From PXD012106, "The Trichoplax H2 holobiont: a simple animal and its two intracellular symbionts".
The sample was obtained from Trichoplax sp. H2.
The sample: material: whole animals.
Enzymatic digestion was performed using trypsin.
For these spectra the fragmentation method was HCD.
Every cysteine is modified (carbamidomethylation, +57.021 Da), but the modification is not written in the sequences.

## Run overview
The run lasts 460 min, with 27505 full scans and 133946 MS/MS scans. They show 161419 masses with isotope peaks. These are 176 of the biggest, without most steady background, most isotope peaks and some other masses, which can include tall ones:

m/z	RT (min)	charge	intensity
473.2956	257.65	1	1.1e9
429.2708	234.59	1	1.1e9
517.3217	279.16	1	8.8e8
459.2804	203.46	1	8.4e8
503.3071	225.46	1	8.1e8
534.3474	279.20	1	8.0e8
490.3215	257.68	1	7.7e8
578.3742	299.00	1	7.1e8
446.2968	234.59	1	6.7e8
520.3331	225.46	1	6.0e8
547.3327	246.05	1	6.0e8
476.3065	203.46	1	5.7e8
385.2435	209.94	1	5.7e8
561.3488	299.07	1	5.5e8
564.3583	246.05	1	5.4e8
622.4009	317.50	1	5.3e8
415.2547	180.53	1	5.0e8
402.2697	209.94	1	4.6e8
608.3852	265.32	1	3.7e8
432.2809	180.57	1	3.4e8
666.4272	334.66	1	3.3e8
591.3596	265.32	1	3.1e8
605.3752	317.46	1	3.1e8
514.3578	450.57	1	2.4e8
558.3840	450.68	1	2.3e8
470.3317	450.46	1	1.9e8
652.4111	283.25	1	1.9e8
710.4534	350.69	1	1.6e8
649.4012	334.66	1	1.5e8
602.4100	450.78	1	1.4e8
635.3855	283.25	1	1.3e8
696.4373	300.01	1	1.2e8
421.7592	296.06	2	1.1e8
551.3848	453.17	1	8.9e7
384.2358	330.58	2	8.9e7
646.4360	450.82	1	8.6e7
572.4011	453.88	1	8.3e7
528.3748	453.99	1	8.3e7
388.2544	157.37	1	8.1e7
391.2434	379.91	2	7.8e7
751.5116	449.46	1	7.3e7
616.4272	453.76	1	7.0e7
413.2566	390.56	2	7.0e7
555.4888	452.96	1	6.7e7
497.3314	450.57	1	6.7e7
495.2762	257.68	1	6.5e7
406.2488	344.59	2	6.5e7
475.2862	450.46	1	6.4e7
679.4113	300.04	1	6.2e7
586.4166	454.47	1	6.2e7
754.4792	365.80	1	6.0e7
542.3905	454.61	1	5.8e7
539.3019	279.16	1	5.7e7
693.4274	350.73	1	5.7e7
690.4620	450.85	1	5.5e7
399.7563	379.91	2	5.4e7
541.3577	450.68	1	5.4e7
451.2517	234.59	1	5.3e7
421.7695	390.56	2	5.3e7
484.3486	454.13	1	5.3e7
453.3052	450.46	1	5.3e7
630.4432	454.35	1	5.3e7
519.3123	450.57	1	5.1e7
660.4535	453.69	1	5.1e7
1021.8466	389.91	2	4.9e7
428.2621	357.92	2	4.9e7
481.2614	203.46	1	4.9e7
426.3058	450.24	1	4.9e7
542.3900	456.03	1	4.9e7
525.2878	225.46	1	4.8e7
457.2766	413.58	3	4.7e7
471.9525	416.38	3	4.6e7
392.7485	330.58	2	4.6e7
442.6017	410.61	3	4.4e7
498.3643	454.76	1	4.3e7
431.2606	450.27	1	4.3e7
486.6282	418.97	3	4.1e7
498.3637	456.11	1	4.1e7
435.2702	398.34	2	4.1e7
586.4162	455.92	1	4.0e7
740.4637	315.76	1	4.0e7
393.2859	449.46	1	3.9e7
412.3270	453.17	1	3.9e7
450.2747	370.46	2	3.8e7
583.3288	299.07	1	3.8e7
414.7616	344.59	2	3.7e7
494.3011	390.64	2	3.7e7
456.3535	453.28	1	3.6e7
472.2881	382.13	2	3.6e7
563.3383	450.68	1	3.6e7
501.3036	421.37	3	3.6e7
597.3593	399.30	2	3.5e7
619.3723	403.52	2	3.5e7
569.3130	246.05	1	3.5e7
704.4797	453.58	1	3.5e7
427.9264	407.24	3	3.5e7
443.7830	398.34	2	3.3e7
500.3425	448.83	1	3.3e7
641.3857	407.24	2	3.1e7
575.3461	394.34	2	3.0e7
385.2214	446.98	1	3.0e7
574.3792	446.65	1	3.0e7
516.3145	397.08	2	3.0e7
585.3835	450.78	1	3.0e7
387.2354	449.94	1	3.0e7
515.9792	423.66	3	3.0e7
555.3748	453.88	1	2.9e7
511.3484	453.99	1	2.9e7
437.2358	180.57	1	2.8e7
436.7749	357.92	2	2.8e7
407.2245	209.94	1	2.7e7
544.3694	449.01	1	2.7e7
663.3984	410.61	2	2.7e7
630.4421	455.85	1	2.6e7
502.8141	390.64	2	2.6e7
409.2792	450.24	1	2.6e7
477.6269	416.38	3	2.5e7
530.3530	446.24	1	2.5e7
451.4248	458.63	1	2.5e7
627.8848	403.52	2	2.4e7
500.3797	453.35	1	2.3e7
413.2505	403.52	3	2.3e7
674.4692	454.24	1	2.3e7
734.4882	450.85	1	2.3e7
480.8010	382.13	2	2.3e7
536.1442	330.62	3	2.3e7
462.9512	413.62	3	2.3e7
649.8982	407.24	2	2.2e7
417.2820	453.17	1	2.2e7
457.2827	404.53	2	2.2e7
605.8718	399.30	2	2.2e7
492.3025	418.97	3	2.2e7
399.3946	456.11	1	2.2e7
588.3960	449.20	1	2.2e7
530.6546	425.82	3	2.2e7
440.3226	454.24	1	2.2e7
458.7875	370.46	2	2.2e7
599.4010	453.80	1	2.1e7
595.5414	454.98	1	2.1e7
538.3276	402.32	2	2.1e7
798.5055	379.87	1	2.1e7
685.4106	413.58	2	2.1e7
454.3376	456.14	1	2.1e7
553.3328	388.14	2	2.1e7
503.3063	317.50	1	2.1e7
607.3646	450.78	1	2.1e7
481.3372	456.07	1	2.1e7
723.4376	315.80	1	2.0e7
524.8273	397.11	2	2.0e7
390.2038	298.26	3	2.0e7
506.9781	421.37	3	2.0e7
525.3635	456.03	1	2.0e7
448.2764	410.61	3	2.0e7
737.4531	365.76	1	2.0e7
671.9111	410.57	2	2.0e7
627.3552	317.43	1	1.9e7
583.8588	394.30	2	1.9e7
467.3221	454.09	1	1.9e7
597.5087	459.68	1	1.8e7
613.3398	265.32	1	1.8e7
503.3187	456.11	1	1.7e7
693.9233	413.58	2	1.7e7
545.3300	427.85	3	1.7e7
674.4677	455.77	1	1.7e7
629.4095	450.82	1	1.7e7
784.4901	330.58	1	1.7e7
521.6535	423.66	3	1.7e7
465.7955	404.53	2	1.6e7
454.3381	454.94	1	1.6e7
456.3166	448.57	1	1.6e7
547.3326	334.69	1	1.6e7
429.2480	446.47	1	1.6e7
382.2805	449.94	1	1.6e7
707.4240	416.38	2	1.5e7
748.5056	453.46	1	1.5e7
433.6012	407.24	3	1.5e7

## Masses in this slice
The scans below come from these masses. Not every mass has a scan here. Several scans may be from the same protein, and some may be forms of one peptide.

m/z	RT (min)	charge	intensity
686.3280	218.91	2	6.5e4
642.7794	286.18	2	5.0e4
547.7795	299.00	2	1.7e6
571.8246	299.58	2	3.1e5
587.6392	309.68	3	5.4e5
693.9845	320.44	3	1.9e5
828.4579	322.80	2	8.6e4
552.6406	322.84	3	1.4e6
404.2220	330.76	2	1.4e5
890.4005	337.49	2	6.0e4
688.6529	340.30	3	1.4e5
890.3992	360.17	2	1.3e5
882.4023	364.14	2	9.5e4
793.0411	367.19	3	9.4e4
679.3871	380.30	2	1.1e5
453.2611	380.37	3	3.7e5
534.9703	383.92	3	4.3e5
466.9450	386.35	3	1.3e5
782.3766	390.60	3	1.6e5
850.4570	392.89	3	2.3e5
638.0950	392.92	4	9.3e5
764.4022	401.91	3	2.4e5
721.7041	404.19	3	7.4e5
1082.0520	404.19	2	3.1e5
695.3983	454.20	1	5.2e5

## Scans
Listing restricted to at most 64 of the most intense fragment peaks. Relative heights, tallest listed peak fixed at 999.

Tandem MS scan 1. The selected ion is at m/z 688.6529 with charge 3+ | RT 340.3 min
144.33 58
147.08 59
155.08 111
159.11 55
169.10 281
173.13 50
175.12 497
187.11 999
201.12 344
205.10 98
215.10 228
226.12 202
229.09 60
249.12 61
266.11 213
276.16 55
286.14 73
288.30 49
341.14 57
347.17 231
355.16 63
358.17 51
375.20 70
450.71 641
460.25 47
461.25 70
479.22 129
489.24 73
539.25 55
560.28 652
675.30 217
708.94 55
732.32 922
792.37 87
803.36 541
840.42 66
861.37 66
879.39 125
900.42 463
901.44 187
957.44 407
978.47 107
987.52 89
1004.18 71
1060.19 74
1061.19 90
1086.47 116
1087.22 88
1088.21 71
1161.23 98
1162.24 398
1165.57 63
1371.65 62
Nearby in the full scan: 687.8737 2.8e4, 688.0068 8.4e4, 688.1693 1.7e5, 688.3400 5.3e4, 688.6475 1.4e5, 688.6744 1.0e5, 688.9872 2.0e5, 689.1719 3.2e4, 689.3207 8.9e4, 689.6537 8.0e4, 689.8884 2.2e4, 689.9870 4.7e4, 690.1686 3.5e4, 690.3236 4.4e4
Identified fragments:
y1 +R 175.12
y3 +AE 375.20
y4 +N 489.24
y5 +A 560.28
y6 +D 675.30
y7 +G 732.32
y8 +A 803.36
y9 +P 900.42
y9++ 450.71
y10 +G 957.44
y10++ 479.22
y11 +E 1086.47
y14 +VSV 1371.65
b2 +FG 205.10
b7 792.37
b8 +S 879.39
b9 +V 978.47
y3-NH3 358.17
internal GP 155.08
internal VS-CO 159.11
internal PA 169.10
internal VS 187.11
internal GPA 226.12
internal VEG 286.14
internal PAGD 341.14
internal EGPA 355.16
Candidate: FGMNDKVSVEGPAGDANAER (high, 99%)
From: MHD domain-containing protein (TRIADDRAFT_64000, B3RZ74, Trichoplax adhaerens)

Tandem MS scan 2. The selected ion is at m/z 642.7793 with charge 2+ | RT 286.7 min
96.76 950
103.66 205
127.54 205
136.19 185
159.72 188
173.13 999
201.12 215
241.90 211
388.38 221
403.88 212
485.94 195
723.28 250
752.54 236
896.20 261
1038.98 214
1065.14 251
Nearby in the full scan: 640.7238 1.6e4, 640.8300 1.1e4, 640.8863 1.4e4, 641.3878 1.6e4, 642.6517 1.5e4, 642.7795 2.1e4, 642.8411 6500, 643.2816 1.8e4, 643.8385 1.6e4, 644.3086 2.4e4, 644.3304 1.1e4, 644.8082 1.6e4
Identified fragments:
y6 723.28
b2 +TV 201.12
a2 173.13
Candidate: TVDFVSCGEDR (low, 60%)
From: Phospholipase A-2-activating protein (TRIADDRAFT_21530, B3RNS1, Trichoplax adhaerens), if the peptide is right

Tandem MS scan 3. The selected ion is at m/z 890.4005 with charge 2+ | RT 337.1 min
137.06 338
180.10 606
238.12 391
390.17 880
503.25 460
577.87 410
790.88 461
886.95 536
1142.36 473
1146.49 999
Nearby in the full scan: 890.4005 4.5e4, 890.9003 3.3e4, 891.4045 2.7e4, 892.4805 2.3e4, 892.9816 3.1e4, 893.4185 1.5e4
Identified fragments:
y10 1146.49
b3 +LM(ox)E 390.17
b4 +I 503.25
Candidate: LM(ox)EIMPGDEAPEFER (low, 60%)
From: Uncharacterized protein (TRIADDRAFT_56433, B3RY44, Trichoplax adhaerens), if the peptide is right

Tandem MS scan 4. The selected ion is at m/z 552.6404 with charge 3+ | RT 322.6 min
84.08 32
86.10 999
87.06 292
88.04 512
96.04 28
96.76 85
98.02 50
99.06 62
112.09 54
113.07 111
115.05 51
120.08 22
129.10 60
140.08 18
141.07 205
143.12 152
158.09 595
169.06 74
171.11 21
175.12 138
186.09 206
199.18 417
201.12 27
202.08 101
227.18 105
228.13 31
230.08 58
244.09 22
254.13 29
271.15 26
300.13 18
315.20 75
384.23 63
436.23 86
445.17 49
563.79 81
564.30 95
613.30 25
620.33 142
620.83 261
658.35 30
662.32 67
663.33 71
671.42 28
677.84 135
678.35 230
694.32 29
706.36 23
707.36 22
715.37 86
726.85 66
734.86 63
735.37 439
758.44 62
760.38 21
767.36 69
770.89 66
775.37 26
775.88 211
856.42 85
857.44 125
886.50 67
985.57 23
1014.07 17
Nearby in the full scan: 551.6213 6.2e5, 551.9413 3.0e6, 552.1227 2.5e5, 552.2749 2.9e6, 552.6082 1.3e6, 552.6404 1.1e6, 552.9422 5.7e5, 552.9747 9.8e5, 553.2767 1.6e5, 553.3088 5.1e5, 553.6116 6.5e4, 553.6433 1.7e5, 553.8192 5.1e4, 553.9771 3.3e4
Identified fragments:
y3 +PAK 315.20
y6 +SIR 671.42
y7 +S 758.44
y8 +Q 886.50
y9 +V 985.57
y12++ +SNE 658.35
y13++ +N 715.37
b2 +II 227.18
y1-H2O 129.10
y2-NH3 201.12
y13-H2O++ 706.36
a2 199.18
internal NSNE 445.17
imm K-NH3 84.08
imm L/I 86.10
imm N 87.06
imm R-NH3 112.09
Candidate: IINSNEVQSSIRPAK (high, 99%)
From: Large ribosomal subunit protein uL4 C-terminal domain-containing protein (TRIADDRAFT_63312, B3RZ62, Trichoplax adhaerens)
Looks chimeric with: NANDINRPPPEFNR, 3+, precursor 551.94. Ions: y1 175.12, b2 186.09, b3 300.13, y3 436.23, y5 662.32, y7 856.42

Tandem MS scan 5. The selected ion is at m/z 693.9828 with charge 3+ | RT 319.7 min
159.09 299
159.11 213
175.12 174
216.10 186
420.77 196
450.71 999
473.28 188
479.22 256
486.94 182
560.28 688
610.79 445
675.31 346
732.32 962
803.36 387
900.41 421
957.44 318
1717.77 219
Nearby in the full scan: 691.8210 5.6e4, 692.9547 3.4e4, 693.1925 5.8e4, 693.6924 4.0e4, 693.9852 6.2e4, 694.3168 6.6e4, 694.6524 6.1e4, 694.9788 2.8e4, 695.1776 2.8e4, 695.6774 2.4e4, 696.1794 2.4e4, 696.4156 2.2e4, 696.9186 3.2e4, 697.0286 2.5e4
Against scan 1, the neutral mass is about 15.99 Da heavier. Recurring here: scan 1's y5, y6, y7, y8, y9, y9++, y10 and y10++.
Identified fragments:
y1 +R 175.12
y5 560.28
y6 +D 675.31
y7 +G 732.32
y8 +A 803.36
y9 +P 900.41
y9++ 450.71
y10 +G 957.44
y10++ 479.22
Candidate: FGM(ox)NDKVSVEGPAGDANAER (fairly high, 90%)
From: MHD domain-containing protein (TRIADDRAFT_64000, B3RZ74, Trichoplax adhaerens)

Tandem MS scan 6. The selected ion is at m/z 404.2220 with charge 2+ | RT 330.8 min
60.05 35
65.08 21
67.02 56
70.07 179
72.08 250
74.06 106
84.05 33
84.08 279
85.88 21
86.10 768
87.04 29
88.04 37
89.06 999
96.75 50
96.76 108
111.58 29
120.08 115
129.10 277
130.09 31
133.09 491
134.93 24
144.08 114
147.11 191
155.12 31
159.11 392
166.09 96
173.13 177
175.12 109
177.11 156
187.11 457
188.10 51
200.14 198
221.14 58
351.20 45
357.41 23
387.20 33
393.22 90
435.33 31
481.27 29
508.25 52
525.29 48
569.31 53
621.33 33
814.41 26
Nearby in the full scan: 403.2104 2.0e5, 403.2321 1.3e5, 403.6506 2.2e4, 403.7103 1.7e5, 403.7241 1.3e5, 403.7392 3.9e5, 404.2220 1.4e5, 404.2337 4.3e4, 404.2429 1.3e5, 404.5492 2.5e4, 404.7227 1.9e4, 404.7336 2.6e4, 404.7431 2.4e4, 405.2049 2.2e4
Identified fragments:
y1 +R 175.12
y3 +AF 393.22
y4 +D 508.25
y5 +I 621.33
b2 +SV 187.11
a1 60.05
a2 159.11
imm V 72.08
imm L/I 86.10
imm D 88.04
imm F 120.08
Candidate: SVIDAFR (fairly high, 95%)
From: MHD domain-containing protein (TRIADDRAFT_64000, B3RZ74, Trichoplax adhaerens)

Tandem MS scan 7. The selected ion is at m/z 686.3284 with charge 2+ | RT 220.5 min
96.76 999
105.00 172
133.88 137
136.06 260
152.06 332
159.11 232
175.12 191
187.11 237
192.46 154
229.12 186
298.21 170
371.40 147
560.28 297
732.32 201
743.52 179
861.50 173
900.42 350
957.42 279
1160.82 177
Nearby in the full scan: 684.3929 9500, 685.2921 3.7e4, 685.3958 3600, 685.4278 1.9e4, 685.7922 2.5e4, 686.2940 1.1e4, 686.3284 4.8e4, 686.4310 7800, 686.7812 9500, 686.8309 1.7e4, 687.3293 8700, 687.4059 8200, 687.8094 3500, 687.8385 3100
Against scan 1, the neutral mass is about 692.29 Da lighter. Shared peaks include scan 1's y1, y5, y7 and y9.
Identified fragments:
y1 +R 175.12
y5 560.28
y7 +GD 732.32
y9 +PA 900.42
b2 +VS 187.11
a2 159.11
Candidate: VSVEGPAGDANAER (fairly high, 90%)
From: MHD domain-containing protein (TRIADDRAFT_64000, B3RZ74, Trichoplax adhaerens)

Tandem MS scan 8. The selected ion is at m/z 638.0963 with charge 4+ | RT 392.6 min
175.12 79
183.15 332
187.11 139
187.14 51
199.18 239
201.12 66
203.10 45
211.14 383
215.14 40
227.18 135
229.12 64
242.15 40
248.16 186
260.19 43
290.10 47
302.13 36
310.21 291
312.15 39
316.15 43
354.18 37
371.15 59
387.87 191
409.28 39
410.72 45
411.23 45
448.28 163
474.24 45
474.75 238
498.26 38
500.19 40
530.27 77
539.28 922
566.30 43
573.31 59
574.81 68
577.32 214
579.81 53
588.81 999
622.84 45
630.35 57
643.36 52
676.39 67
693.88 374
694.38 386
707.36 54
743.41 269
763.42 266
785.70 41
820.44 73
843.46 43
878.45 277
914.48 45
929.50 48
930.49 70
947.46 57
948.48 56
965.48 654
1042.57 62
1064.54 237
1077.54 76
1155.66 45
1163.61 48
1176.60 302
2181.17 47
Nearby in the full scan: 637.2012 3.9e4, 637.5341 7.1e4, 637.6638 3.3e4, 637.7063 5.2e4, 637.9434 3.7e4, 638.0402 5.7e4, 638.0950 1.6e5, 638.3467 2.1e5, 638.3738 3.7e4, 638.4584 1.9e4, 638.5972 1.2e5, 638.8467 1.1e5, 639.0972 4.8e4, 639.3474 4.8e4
Identified fragments:
y2 +TK 248.16
y4 +SI 448.28
y5 +E 577.32
y6 +V 676.39
y7 +S 763.42
y8 +D 878.45
y9 +S 965.48
y10 +V 1064.54
y11 +V 1163.61
b6 707.36
b6++ 354.18
b7 +I 820.44
b7++ 410.72
b8++ +Q 474.75
b9 +E 1077.54
b9++ 539.28
b10 +V 1176.60
b10++ 588.81
b12++ +PL 693.88
b13++ +V 743.41
y9-H2O 947.46
y9-H2O++ 474.24
y11-H2O++ 573.31
y20-H2O 2181.17
b8-H2O 930.49
b9-H2O++ 530.27
b10-H2O++ 579.81
internal PL-CO 183.15
internal VS 187.11
internal IT-CO 187.14
internal SI 201.12
internal PL 211.14
internal IT 215.14
internal EV 229.12
internal IQ 242.15
internal SDS 290.10
internal VSD 302.13
internal VPL 310.21
internal SVE 316.15
internal VPLV 409.28
b12++ isotope 694.38
Candidate: GHRIENIQEVPLVVSDSVESITK (high, 99%)
From: Large ribosomal subunit protein uL4 C-terminal domain-containing protein (TRIADDRAFT_63312, B3RZ62, Trichoplax adhaerens)

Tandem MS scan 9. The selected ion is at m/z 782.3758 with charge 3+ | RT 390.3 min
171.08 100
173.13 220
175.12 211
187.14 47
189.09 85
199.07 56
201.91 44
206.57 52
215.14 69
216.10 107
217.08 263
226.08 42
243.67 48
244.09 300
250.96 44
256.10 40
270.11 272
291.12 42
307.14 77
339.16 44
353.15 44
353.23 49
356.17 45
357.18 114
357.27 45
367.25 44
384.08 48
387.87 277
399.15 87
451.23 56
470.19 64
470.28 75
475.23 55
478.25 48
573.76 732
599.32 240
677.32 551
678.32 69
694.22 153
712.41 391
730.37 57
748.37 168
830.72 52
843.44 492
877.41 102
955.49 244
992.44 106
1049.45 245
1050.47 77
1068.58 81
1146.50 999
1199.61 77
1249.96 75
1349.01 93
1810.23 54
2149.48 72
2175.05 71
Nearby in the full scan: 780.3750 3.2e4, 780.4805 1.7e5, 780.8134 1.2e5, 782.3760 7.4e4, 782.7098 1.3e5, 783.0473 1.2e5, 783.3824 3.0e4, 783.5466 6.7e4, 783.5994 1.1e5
Identified fragments:
y1 +R 175.12
y3 +FE 451.23
y5 +PE 677.32
y5++ 339.16
y6 +A 748.37
y7 +E 877.41
y8 +D 992.44
y9 +G 1049.45
y10 +P 1146.50
y10++ 573.76
b2 +NE 244.09
b3 +I 357.18
b8 955.49
b8++ 478.25
b9 +I 1068.58
b10 +M 1199.61
y6-H2O 730.37
b2-H2O 226.08
a2 216.10
internal PGD 270.11
internal PGDE 399.15
internal PGDEA 470.19
internal PKLM 470.28
internal PKLME 599.32
internal PKLMEI 712.41
Candidate: NEIPKLMEIMPGDEAPEFER (high, 99%)
From: Uncharacterized protein (TRIADDRAFT_56433, B3RY44, Trichoplax adhaerens)

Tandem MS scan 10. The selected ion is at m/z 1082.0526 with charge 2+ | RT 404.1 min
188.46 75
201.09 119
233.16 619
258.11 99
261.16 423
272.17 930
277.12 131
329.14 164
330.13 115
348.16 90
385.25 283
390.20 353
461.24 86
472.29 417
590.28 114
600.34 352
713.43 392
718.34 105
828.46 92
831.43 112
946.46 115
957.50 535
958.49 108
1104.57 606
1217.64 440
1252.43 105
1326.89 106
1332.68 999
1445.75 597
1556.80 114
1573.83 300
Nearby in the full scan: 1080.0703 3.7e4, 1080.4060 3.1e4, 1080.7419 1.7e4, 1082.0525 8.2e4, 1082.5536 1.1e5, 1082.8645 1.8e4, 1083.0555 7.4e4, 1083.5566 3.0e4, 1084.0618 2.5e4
Identified fragments:
y2 +PR 272.17
y3 +L 385.25
y4 +S 472.29
y5 +Q 600.34
y6 +I 713.43
y7 +D 828.46
y8 +E 957.50
y9 +F 1104.57
y10 +L 1217.64
y11 +D 1332.68
y12 +L 1445.75
y13 +Q 1573.83
b2 +LF 261.16
b3 +E 390.20
b4 +A 461.24
b5 +E 590.28
b6 +Q 718.34
b7 +L 831.43
b8 +D 946.46
y13-NH3 1556.80
a2 233.16
internal EA 201.09
internal EQ 258.11
internal FE 277.12
internal AEQ 329.14
internal EAE 330.13
Candidate: LFEAEQLDLFEDIQSLPR (high, 99%)
From: Uncharacterized protein (TRIADDRAFT_56433, B3RY44, Trichoplax adhaerens)

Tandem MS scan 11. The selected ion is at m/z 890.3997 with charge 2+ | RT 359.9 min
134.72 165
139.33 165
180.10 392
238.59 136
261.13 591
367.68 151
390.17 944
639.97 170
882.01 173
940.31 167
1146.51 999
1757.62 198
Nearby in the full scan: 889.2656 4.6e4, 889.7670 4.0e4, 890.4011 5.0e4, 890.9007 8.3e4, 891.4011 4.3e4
Identified fragments:
y10 1146.51
b2 +LM(ox) 261.13
b3 +E 390.17
Candidate: LM(ox)EIMPGDEAPEFER (low, 60%)
From: Uncharacterized protein (TRIADDRAFT_56433, B3RY44, Trichoplax adhaerens), if the peptide is right

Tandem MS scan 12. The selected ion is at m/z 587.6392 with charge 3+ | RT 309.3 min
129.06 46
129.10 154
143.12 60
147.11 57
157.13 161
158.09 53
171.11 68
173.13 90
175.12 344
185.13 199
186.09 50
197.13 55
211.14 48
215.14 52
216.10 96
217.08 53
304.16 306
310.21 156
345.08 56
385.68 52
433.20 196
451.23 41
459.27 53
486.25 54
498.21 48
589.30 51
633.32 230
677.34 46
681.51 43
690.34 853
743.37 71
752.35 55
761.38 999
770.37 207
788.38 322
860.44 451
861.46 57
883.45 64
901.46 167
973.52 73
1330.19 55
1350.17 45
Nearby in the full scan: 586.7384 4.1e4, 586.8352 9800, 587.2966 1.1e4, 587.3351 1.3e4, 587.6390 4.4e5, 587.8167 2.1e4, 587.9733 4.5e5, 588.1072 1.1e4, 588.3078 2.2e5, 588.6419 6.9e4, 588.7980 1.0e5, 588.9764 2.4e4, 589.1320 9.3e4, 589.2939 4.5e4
Identified fragments: -
Candidate: no reliable match

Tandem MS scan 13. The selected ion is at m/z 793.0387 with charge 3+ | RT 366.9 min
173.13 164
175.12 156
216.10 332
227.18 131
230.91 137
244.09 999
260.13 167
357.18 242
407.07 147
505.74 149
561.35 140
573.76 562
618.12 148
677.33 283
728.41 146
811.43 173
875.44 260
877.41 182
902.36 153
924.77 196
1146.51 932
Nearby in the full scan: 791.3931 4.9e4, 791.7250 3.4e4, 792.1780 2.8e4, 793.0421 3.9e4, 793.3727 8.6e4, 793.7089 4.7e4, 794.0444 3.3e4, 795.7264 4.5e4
Relative to scan 9, this peptide measures about 31.99 Da heavier. Recurring here: that scan's b2, b3, y1, y5, y7, y10 and y10++.
Identified fragments:
y1 +R 175.12
y5 677.33
y7 +EA 877.41
y10 +PGD 1146.51
y10++ 573.76
b2 +NE 244.09
b3 +I 357.18
a2 216.10
internal PKLM(ox)EI 728.41
Candidate: NEIPKLM(ox)EIM(ox)PGDEAPEFER (fairly high, 90%)
From: Uncharacterized protein (TRIADDRAFT_56433, B3RY44, Trichoplax adhaerens)

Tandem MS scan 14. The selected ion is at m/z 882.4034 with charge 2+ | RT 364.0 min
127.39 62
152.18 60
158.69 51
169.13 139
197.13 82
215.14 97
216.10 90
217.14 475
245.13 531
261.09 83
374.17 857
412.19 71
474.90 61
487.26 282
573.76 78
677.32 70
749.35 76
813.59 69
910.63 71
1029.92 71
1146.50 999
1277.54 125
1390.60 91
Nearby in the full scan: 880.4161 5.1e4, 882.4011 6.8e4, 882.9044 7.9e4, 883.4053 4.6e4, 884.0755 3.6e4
Compared with scan 9, this peptide measures about 581.31 Da lighter. Shared peaks include scan 9's y5, y10 and y10++. Moved by the same mass: scan 9's b8 to 374.17 (b3 here), b9 to 487.26 (b4 here).
Identified fragments:
y5 677.32
y10 1146.50
y10++ 573.76
y11 +M 1277.54
b2 +LM 245.13
b3 +E 374.17
b4 +I 487.26
a2 217.14
internal ME 261.09
Candidate: LMEIMPGDEAPEFER (fairly high, 90%)
From: Uncharacterized protein (TRIADDRAFT_56433, B3RY44, Trichoplax adhaerens)

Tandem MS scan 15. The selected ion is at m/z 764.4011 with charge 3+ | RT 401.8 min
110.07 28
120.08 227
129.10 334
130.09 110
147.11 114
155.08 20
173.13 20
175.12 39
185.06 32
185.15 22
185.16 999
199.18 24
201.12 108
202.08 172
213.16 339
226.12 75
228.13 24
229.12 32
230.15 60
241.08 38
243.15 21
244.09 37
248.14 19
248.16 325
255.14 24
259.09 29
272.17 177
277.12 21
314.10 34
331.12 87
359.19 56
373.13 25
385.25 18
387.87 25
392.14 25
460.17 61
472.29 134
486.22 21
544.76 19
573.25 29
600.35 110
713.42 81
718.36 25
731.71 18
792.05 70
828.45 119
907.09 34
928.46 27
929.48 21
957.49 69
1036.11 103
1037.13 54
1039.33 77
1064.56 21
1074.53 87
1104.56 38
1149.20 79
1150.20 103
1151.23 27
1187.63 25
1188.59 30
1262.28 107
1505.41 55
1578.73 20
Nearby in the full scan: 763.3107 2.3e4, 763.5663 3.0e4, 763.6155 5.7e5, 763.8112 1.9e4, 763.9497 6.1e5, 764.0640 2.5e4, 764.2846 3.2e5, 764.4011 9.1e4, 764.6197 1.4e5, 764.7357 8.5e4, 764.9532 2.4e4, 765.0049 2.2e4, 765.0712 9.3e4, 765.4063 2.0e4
Compared with scan 10, this peptide measures about 128.09 Da heavier. Recurring here: scan 10's y2, y3, y4, y5, y6, y7, y8 and y9. Shifted by that mass: scan 10's b5 to 718.36 (b6 here), b8 to 1074.53 (b9 here).
Identified fragments:
y1 +R 175.12
y2 +P 272.17
y3 +L 385.25
y4 +S 472.29
y5 +Q 600.35
y6 +I 713.42
y7 +D 828.45
y8 +E 957.49
y9 +F 1104.56
b6 718.36
b9 +QLD 1074.53
b10 +L 1187.63
b13 +FED 1578.73
y2-NH3 255.14
y4-NH3++ 228.13
internal FED 392.14
imm F 120.08
Candidate: KLFEAEQLDLFEDIQSLPR (high, 99%)
From: Uncharacterized protein (TRIADDRAFT_56433, B3RY44, Trichoplax adhaerens)

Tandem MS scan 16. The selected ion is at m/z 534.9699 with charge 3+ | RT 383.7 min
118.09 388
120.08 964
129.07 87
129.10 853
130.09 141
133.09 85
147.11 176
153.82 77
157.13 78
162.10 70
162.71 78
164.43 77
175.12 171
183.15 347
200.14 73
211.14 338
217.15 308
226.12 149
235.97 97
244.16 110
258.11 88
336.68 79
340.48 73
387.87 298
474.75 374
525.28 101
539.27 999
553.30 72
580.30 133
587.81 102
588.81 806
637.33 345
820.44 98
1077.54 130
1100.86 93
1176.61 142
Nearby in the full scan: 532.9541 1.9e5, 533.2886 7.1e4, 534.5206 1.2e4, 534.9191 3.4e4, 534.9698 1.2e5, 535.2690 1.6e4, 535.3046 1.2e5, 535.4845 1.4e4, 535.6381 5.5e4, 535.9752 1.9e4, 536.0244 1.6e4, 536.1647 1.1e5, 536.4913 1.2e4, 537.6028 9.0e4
Relative to scan 8, this peptide measures about 946.47 Da lighter. Shared peaks include scan 8's b7, b8++, b9, b9++, b10 and b10++.
Identified fragments:
y1 +V 118.09
y2 +V 217.15
b7 820.44
b8++ +Q 474.75
b9 +E 1077.54
b9++ 539.27
b10 +V 1176.61
b10++ 588.81
b11++ +P 637.33
b10-NH3++ 580.30
internal PL-CO 183.15
internal PL 211.14
internal QE 258.11
Candidate: GHRIENIQEVPLVV (high, 99%)
From: Large ribosomal subunit protein uL4 C-terminal domain-containing protein (TRIADDRAFT_63312, B3RZ62, Trichoplax adhaerens)

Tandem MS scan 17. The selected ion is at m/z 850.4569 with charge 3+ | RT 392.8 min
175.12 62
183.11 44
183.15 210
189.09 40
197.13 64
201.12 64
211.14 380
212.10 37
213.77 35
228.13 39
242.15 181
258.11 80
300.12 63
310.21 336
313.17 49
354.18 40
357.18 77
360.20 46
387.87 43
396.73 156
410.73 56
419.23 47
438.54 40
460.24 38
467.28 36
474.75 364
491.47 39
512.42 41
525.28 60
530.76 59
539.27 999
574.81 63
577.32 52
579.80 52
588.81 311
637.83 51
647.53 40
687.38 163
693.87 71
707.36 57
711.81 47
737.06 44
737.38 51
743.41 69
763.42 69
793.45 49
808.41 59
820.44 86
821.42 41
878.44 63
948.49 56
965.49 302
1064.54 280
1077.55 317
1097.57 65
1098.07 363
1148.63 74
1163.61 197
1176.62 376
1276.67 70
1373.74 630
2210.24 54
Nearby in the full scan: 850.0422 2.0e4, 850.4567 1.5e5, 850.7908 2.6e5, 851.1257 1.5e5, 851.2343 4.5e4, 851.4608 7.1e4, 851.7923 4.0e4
The same neutral mass as scan 8, at another charge and at about the same time. The peaks in common include that scan's b12++, b13++, y5, y7, y8, y9, y10 and y11.
Identified fragments:
y5 577.32
y7 +SV 763.42
y8 +D 878.44
y9 +S 965.49
y10 +V 1064.54
y11 +V 1163.61
y13 +PL 1373.74
y13++ 687.38
b6 707.36
b6++ 354.18
b7 +I 820.44
b7++ 410.73
b8 +Q 948.49
b8++ 474.75
b9 +E 1077.55
b9++ 539.27
b10 +V 1176.62
b10++ 588.81
b12++ +PL 693.87
b13++ +V 743.41
b9-NH3++ 530.76
b10-H2O++ 579.80
internal SI-H2O 183.11
internal PL-CO 183.15
internal VP 197.13
internal SI 201.12
internal PL 211.14
internal NI 228.13
internal IQ 242.15
internal QE 258.11
internal VPL 310.21
internal IEN 357.18
Candidate: GHRIENIQEVPLVVSDSVESITK (high, 99%)
From: Large ribosomal subunit protein uL4 C-terminal domain-containing protein (TRIADDRAFT_63312, B3RZ62, Trichoplax adhaerens)

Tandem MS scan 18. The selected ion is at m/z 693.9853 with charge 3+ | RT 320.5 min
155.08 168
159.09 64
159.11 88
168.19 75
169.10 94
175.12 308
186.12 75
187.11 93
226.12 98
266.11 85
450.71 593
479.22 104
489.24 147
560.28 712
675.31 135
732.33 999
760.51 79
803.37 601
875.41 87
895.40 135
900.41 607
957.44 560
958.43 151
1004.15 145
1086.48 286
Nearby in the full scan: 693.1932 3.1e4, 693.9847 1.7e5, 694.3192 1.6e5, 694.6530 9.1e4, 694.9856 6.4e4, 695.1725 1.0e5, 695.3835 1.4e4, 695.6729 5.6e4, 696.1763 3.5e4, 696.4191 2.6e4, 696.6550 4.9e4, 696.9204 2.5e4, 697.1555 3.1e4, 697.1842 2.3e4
Same precursor as scan 5. Recurring here: scan 5's y5, y6, y7, y8, y9, y9++, y10 and y10++.
Identified fragments:
y1 +R 175.12
y4 +NAE 489.24
y5 +A 560.28
y6 +D 675.31
y7 +G 732.33
y8 +A 803.37
y9 +P 900.41
y9++ 450.71
y10 +G 957.44
y10++ 479.22
y11 +E 1086.48
b8 895.40
y19-NH3++ 958.43
internal GP 155.08
internal VS-CO 159.11
internal PA 169.10
internal VS 187.11
internal GPA 226.12
Candidate: FGM(ox)NDKVSVEGPAGDANAER (high, 99%)
From: MHD domain-containing protein (TRIADDRAFT_64000, B3RZ74, Trichoplax adhaerens)

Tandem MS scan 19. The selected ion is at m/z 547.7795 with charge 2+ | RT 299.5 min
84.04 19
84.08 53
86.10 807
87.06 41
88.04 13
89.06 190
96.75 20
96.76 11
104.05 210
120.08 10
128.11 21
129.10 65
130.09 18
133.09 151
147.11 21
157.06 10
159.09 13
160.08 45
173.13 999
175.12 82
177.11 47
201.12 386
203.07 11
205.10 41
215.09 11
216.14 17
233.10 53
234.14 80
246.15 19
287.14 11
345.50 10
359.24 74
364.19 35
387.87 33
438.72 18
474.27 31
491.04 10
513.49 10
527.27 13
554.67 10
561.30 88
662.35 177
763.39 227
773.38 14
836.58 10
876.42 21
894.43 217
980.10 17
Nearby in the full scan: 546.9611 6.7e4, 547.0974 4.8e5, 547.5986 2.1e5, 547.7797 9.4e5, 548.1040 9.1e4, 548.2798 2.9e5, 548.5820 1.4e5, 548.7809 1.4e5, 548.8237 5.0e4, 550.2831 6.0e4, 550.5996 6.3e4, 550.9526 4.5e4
Identified fragments:
y1 +R 175.12
y2 +A 246.15
y3 +I 359.24
y4 +D 474.27
y5 +S 561.30
y6 +T 662.35
y7 +T 763.39
y8 +M 894.43
b2 +SI 201.12
y8-H2O 876.42
y8-H2O++ 438.72
a2 173.13
internal SD 203.07
internal MT-CO 205.10
internal MT-H2O 215.09
internal MT 233.10
imm L/I 86.10
imm D 88.04
imm M 104.05
Candidate: SIMTTSDIAR (high, 99%)
From: Large ribosomal subunit protein uL4 C-terminal domain-containing protein (TRIADDRAFT_63312, B3RZ62, Trichoplax adhaerens)

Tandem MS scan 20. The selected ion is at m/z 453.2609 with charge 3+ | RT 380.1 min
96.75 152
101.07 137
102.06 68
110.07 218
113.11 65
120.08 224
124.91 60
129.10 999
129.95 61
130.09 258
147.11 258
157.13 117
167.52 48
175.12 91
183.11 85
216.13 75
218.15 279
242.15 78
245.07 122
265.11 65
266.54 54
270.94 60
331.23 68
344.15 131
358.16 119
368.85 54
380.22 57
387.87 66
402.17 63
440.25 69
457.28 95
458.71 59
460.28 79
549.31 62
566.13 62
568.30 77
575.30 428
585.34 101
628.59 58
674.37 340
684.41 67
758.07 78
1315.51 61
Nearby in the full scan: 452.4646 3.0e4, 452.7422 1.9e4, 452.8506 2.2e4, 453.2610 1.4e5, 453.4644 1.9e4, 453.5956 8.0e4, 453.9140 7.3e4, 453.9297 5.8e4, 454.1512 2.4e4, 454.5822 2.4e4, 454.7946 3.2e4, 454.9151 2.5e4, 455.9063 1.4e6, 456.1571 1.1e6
Identified fragments:
y1 +K 147.11
y2 +A 218.15
y3 +I 331.23
y4 +E 460.28
y5 +D 575.30
y6 +V 674.37
b2 +SK 216.13
b4 +LQ 457.28
b5 +Q 585.34
b6 +V 684.41
y1-H2O 129.10
y1-NH3 130.09
b4-NH3 440.25
b5-NH3 568.30
internal VDE 344.15
internal DEI 358.16
imm Q 101.07
imm E 102.06
Candidate: SKLQQVVDEIAK (high, 99%)
From: Saccharopine dehydrogenase NADP binding domain-containing protein (TRIADDRAFT_63283, B3RVT4, Trichoplax adhaerens)

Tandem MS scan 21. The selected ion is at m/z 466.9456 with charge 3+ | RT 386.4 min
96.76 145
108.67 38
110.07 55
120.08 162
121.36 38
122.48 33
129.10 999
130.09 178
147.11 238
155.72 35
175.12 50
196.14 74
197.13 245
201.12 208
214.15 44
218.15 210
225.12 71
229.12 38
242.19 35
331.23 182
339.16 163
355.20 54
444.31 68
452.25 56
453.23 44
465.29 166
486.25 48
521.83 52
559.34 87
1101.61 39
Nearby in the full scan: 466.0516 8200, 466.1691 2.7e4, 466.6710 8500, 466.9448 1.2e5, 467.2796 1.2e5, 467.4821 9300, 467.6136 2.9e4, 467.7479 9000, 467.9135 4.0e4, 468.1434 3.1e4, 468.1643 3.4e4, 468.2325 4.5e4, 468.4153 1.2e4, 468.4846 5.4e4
Identified fragments:
y1 +K 147.11
y2 +A 218.15
y3 +L 331.23
y4 +I 444.31
y5 +D 559.34
y8++ +KEL 465.29
y9++ +I 521.83
y1-H2O 129.10
y1-NH3 130.09
y2-NH3 201.12
b2-NH3 225.12
b3-H2O 339.16
b4-H2O 452.25
b4-NH3 453.23
b6-H2O++ 355.20
a2 214.15
internal LD 229.12
internal IK 242.19
internal DIKE 486.25
Candidate: QLDIKELDILAK (high, 99%)
From: Phospholipase A-2-activating protein (TRIADDRAFT_21530, B3RNS1, Trichoplax adhaerens)

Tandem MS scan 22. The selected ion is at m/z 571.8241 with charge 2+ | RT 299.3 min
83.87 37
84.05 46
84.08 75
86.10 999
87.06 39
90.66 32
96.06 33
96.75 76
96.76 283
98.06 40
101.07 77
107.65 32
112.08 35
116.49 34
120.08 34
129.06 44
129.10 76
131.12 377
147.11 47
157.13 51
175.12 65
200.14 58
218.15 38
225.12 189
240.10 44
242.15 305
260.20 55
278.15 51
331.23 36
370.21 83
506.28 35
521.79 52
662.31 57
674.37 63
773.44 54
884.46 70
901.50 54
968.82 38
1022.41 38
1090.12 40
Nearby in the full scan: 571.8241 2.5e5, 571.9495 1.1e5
Relative to scan 20, the neutral mass is about 215.13 Da lighter. Recurring here: scan 20's y1, y2, y3 and y6. Moved by the same mass: scan 20's b4 to 242.15 (b2 here), b5 to 370.21 (b3 here).
Identified fragments:
y1 +K 147.11
y2 +A 218.15
y3 +I 331.23
y6 +VDE 674.37
y7 +V 773.44
y8 +Q 901.50
b2 +LQ 242.15
b3 +Q 370.21
y1-H2O 129.10
y2-H2O 200.14
y8-NH3 884.46
y9-H2O++ 506.28
b2-NH3 225.12
imm E-H2O 84.05
imm K-NH3 84.08
imm L/I 86.10
imm Q 101.07
Candidate: LQQVVDEIAK (high, 99%)
From: Saccharopine dehydrogenase NADP binding domain-containing protein (TRIADDRAFT_63283, B3RVT4, Trichoplax adhaerens)

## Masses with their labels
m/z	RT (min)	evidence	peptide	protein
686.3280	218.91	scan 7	VSVEGPAGDANAER	MHD domain-containing protein (B3RZ74)
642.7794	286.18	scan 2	TVDFVSCGEDR (uncertain)	Phospholipase A-2-activating protein (B3RNS1), if the peptide is right
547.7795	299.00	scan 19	SIMTTSDIAR	Large ribosomal subunit protein uL4 C-terminal domain-containing protein (B3RZ62)
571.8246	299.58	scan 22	LQQVVDEIAK	Saccharopine dehydrogenase NADP binding domain-containing protein (B3RVT4)
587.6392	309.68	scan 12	no label	-
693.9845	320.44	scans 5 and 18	FGM(ox)NDKVSVEGPAGDANAER	MHD domain-containing protein (B3RZ74)
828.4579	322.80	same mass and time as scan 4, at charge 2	IINSNEVQSSIRPAK	Large ribosomal subunit protein uL4 C-terminal domain-containing protein (B3RZ62)
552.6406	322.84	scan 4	IINSNEVQSSIRPAK	Large ribosomal subunit protein uL4 C-terminal domain-containing protein (B3RZ62)
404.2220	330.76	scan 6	SVIDAFR	MHD domain-containing protein (B3RZ74)
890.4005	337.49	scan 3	LM(ox)EIMPGDEAPEFER (uncertain)	Uncharacterized protein (B3RY44), if the peptide is right
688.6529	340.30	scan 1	FGMNDKVSVEGPAGDANAER	MHD domain-containing protein (B3RZ74)
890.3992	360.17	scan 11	LM(ox)EIMPGDEAPEFER (uncertain)	Uncharacterized protein (B3RY44), if the peptide is right
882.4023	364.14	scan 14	LMEIMPGDEAPEFER	Uncharacterized protein (B3RY44)
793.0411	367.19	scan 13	NEIPKLM(ox)EIM(ox)PGDEAPEFER	Uncharacterized protein (B3RY44)
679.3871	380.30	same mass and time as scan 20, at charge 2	SKLQQVVDEIAK	Saccharopine dehydrogenase NADP binding domain-containing protein (B3RVT4)
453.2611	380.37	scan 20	SKLQQVVDEIAK	Saccharopine dehydrogenase NADP binding domain-containing protein (B3RVT4)
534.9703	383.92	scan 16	GHRIENIQEVPLVV	Large ribosomal subunit protein uL4 C-terminal domain-containing protein (B3RZ62)
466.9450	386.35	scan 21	QLDIKELDILAK	Phospholipase A-2-activating protein (B3RNS1)
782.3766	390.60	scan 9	NEIPKLMEIMPGDEAPEFER	Uncharacterized protein (B3RY44)
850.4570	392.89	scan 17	GHRIENIQEVPLVVSDSVESITK	Large ribosomal subunit protein uL4 C-terminal domain-containing protein (B3RZ62)
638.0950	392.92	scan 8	GHRIENIQEVPLVVSDSVESITK	Large ribosomal subunit protein uL4 C-terminal domain-containing protein (B3RZ62)
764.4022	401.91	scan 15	KLFEAEQLDLFEDIQSLPR	Uncharacterized protein (B3RY44)
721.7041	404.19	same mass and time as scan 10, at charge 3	LFEAEQLDLFEDIQSLPR	Uncharacterized protein (B3RY44)
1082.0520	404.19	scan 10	LFEAEQLDLFEDIQSLPR	Uncharacterized protein (B3RY44)
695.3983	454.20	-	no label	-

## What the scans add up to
- Scans 1, 5, 6, 7 and 18: 3 peptides of MHD domain-containing protein (TRIADDRAFT_64000, B3RZ74, Trichoplax adhaerens). These scans cover residues 27-33 and 212-231 of its 433 residues.
- Scans 4, 8, 16, 17 and 19: 4 peptides of Large ribosomal subunit protein uL4 C-terminal domain-containing protein (TRIADDRAFT_63312, B3RZ62, Trichoplax adhaerens). These scans cover residues 118-140 and 259-283 of its 349 residues.
- Scans 9, 10, 13, 14 and 15: 4 peptides of Uncharacterized protein (TRIADDRAFT_56433, B3RY44, Trichoplax adhaerens). These scans cover residues 298-316 and 417-436 of its 577 residues. Scans 3 and 11 may belong here too.
- Scans 20 and 22: 2 peptides of Saccharopine dehydrogenase NADP binding domain-containing protein (TRIADDRAFT_63283, B3RVT4, Trichoplax adhaerens). These scans cover residues 48-59 of its 432 residues.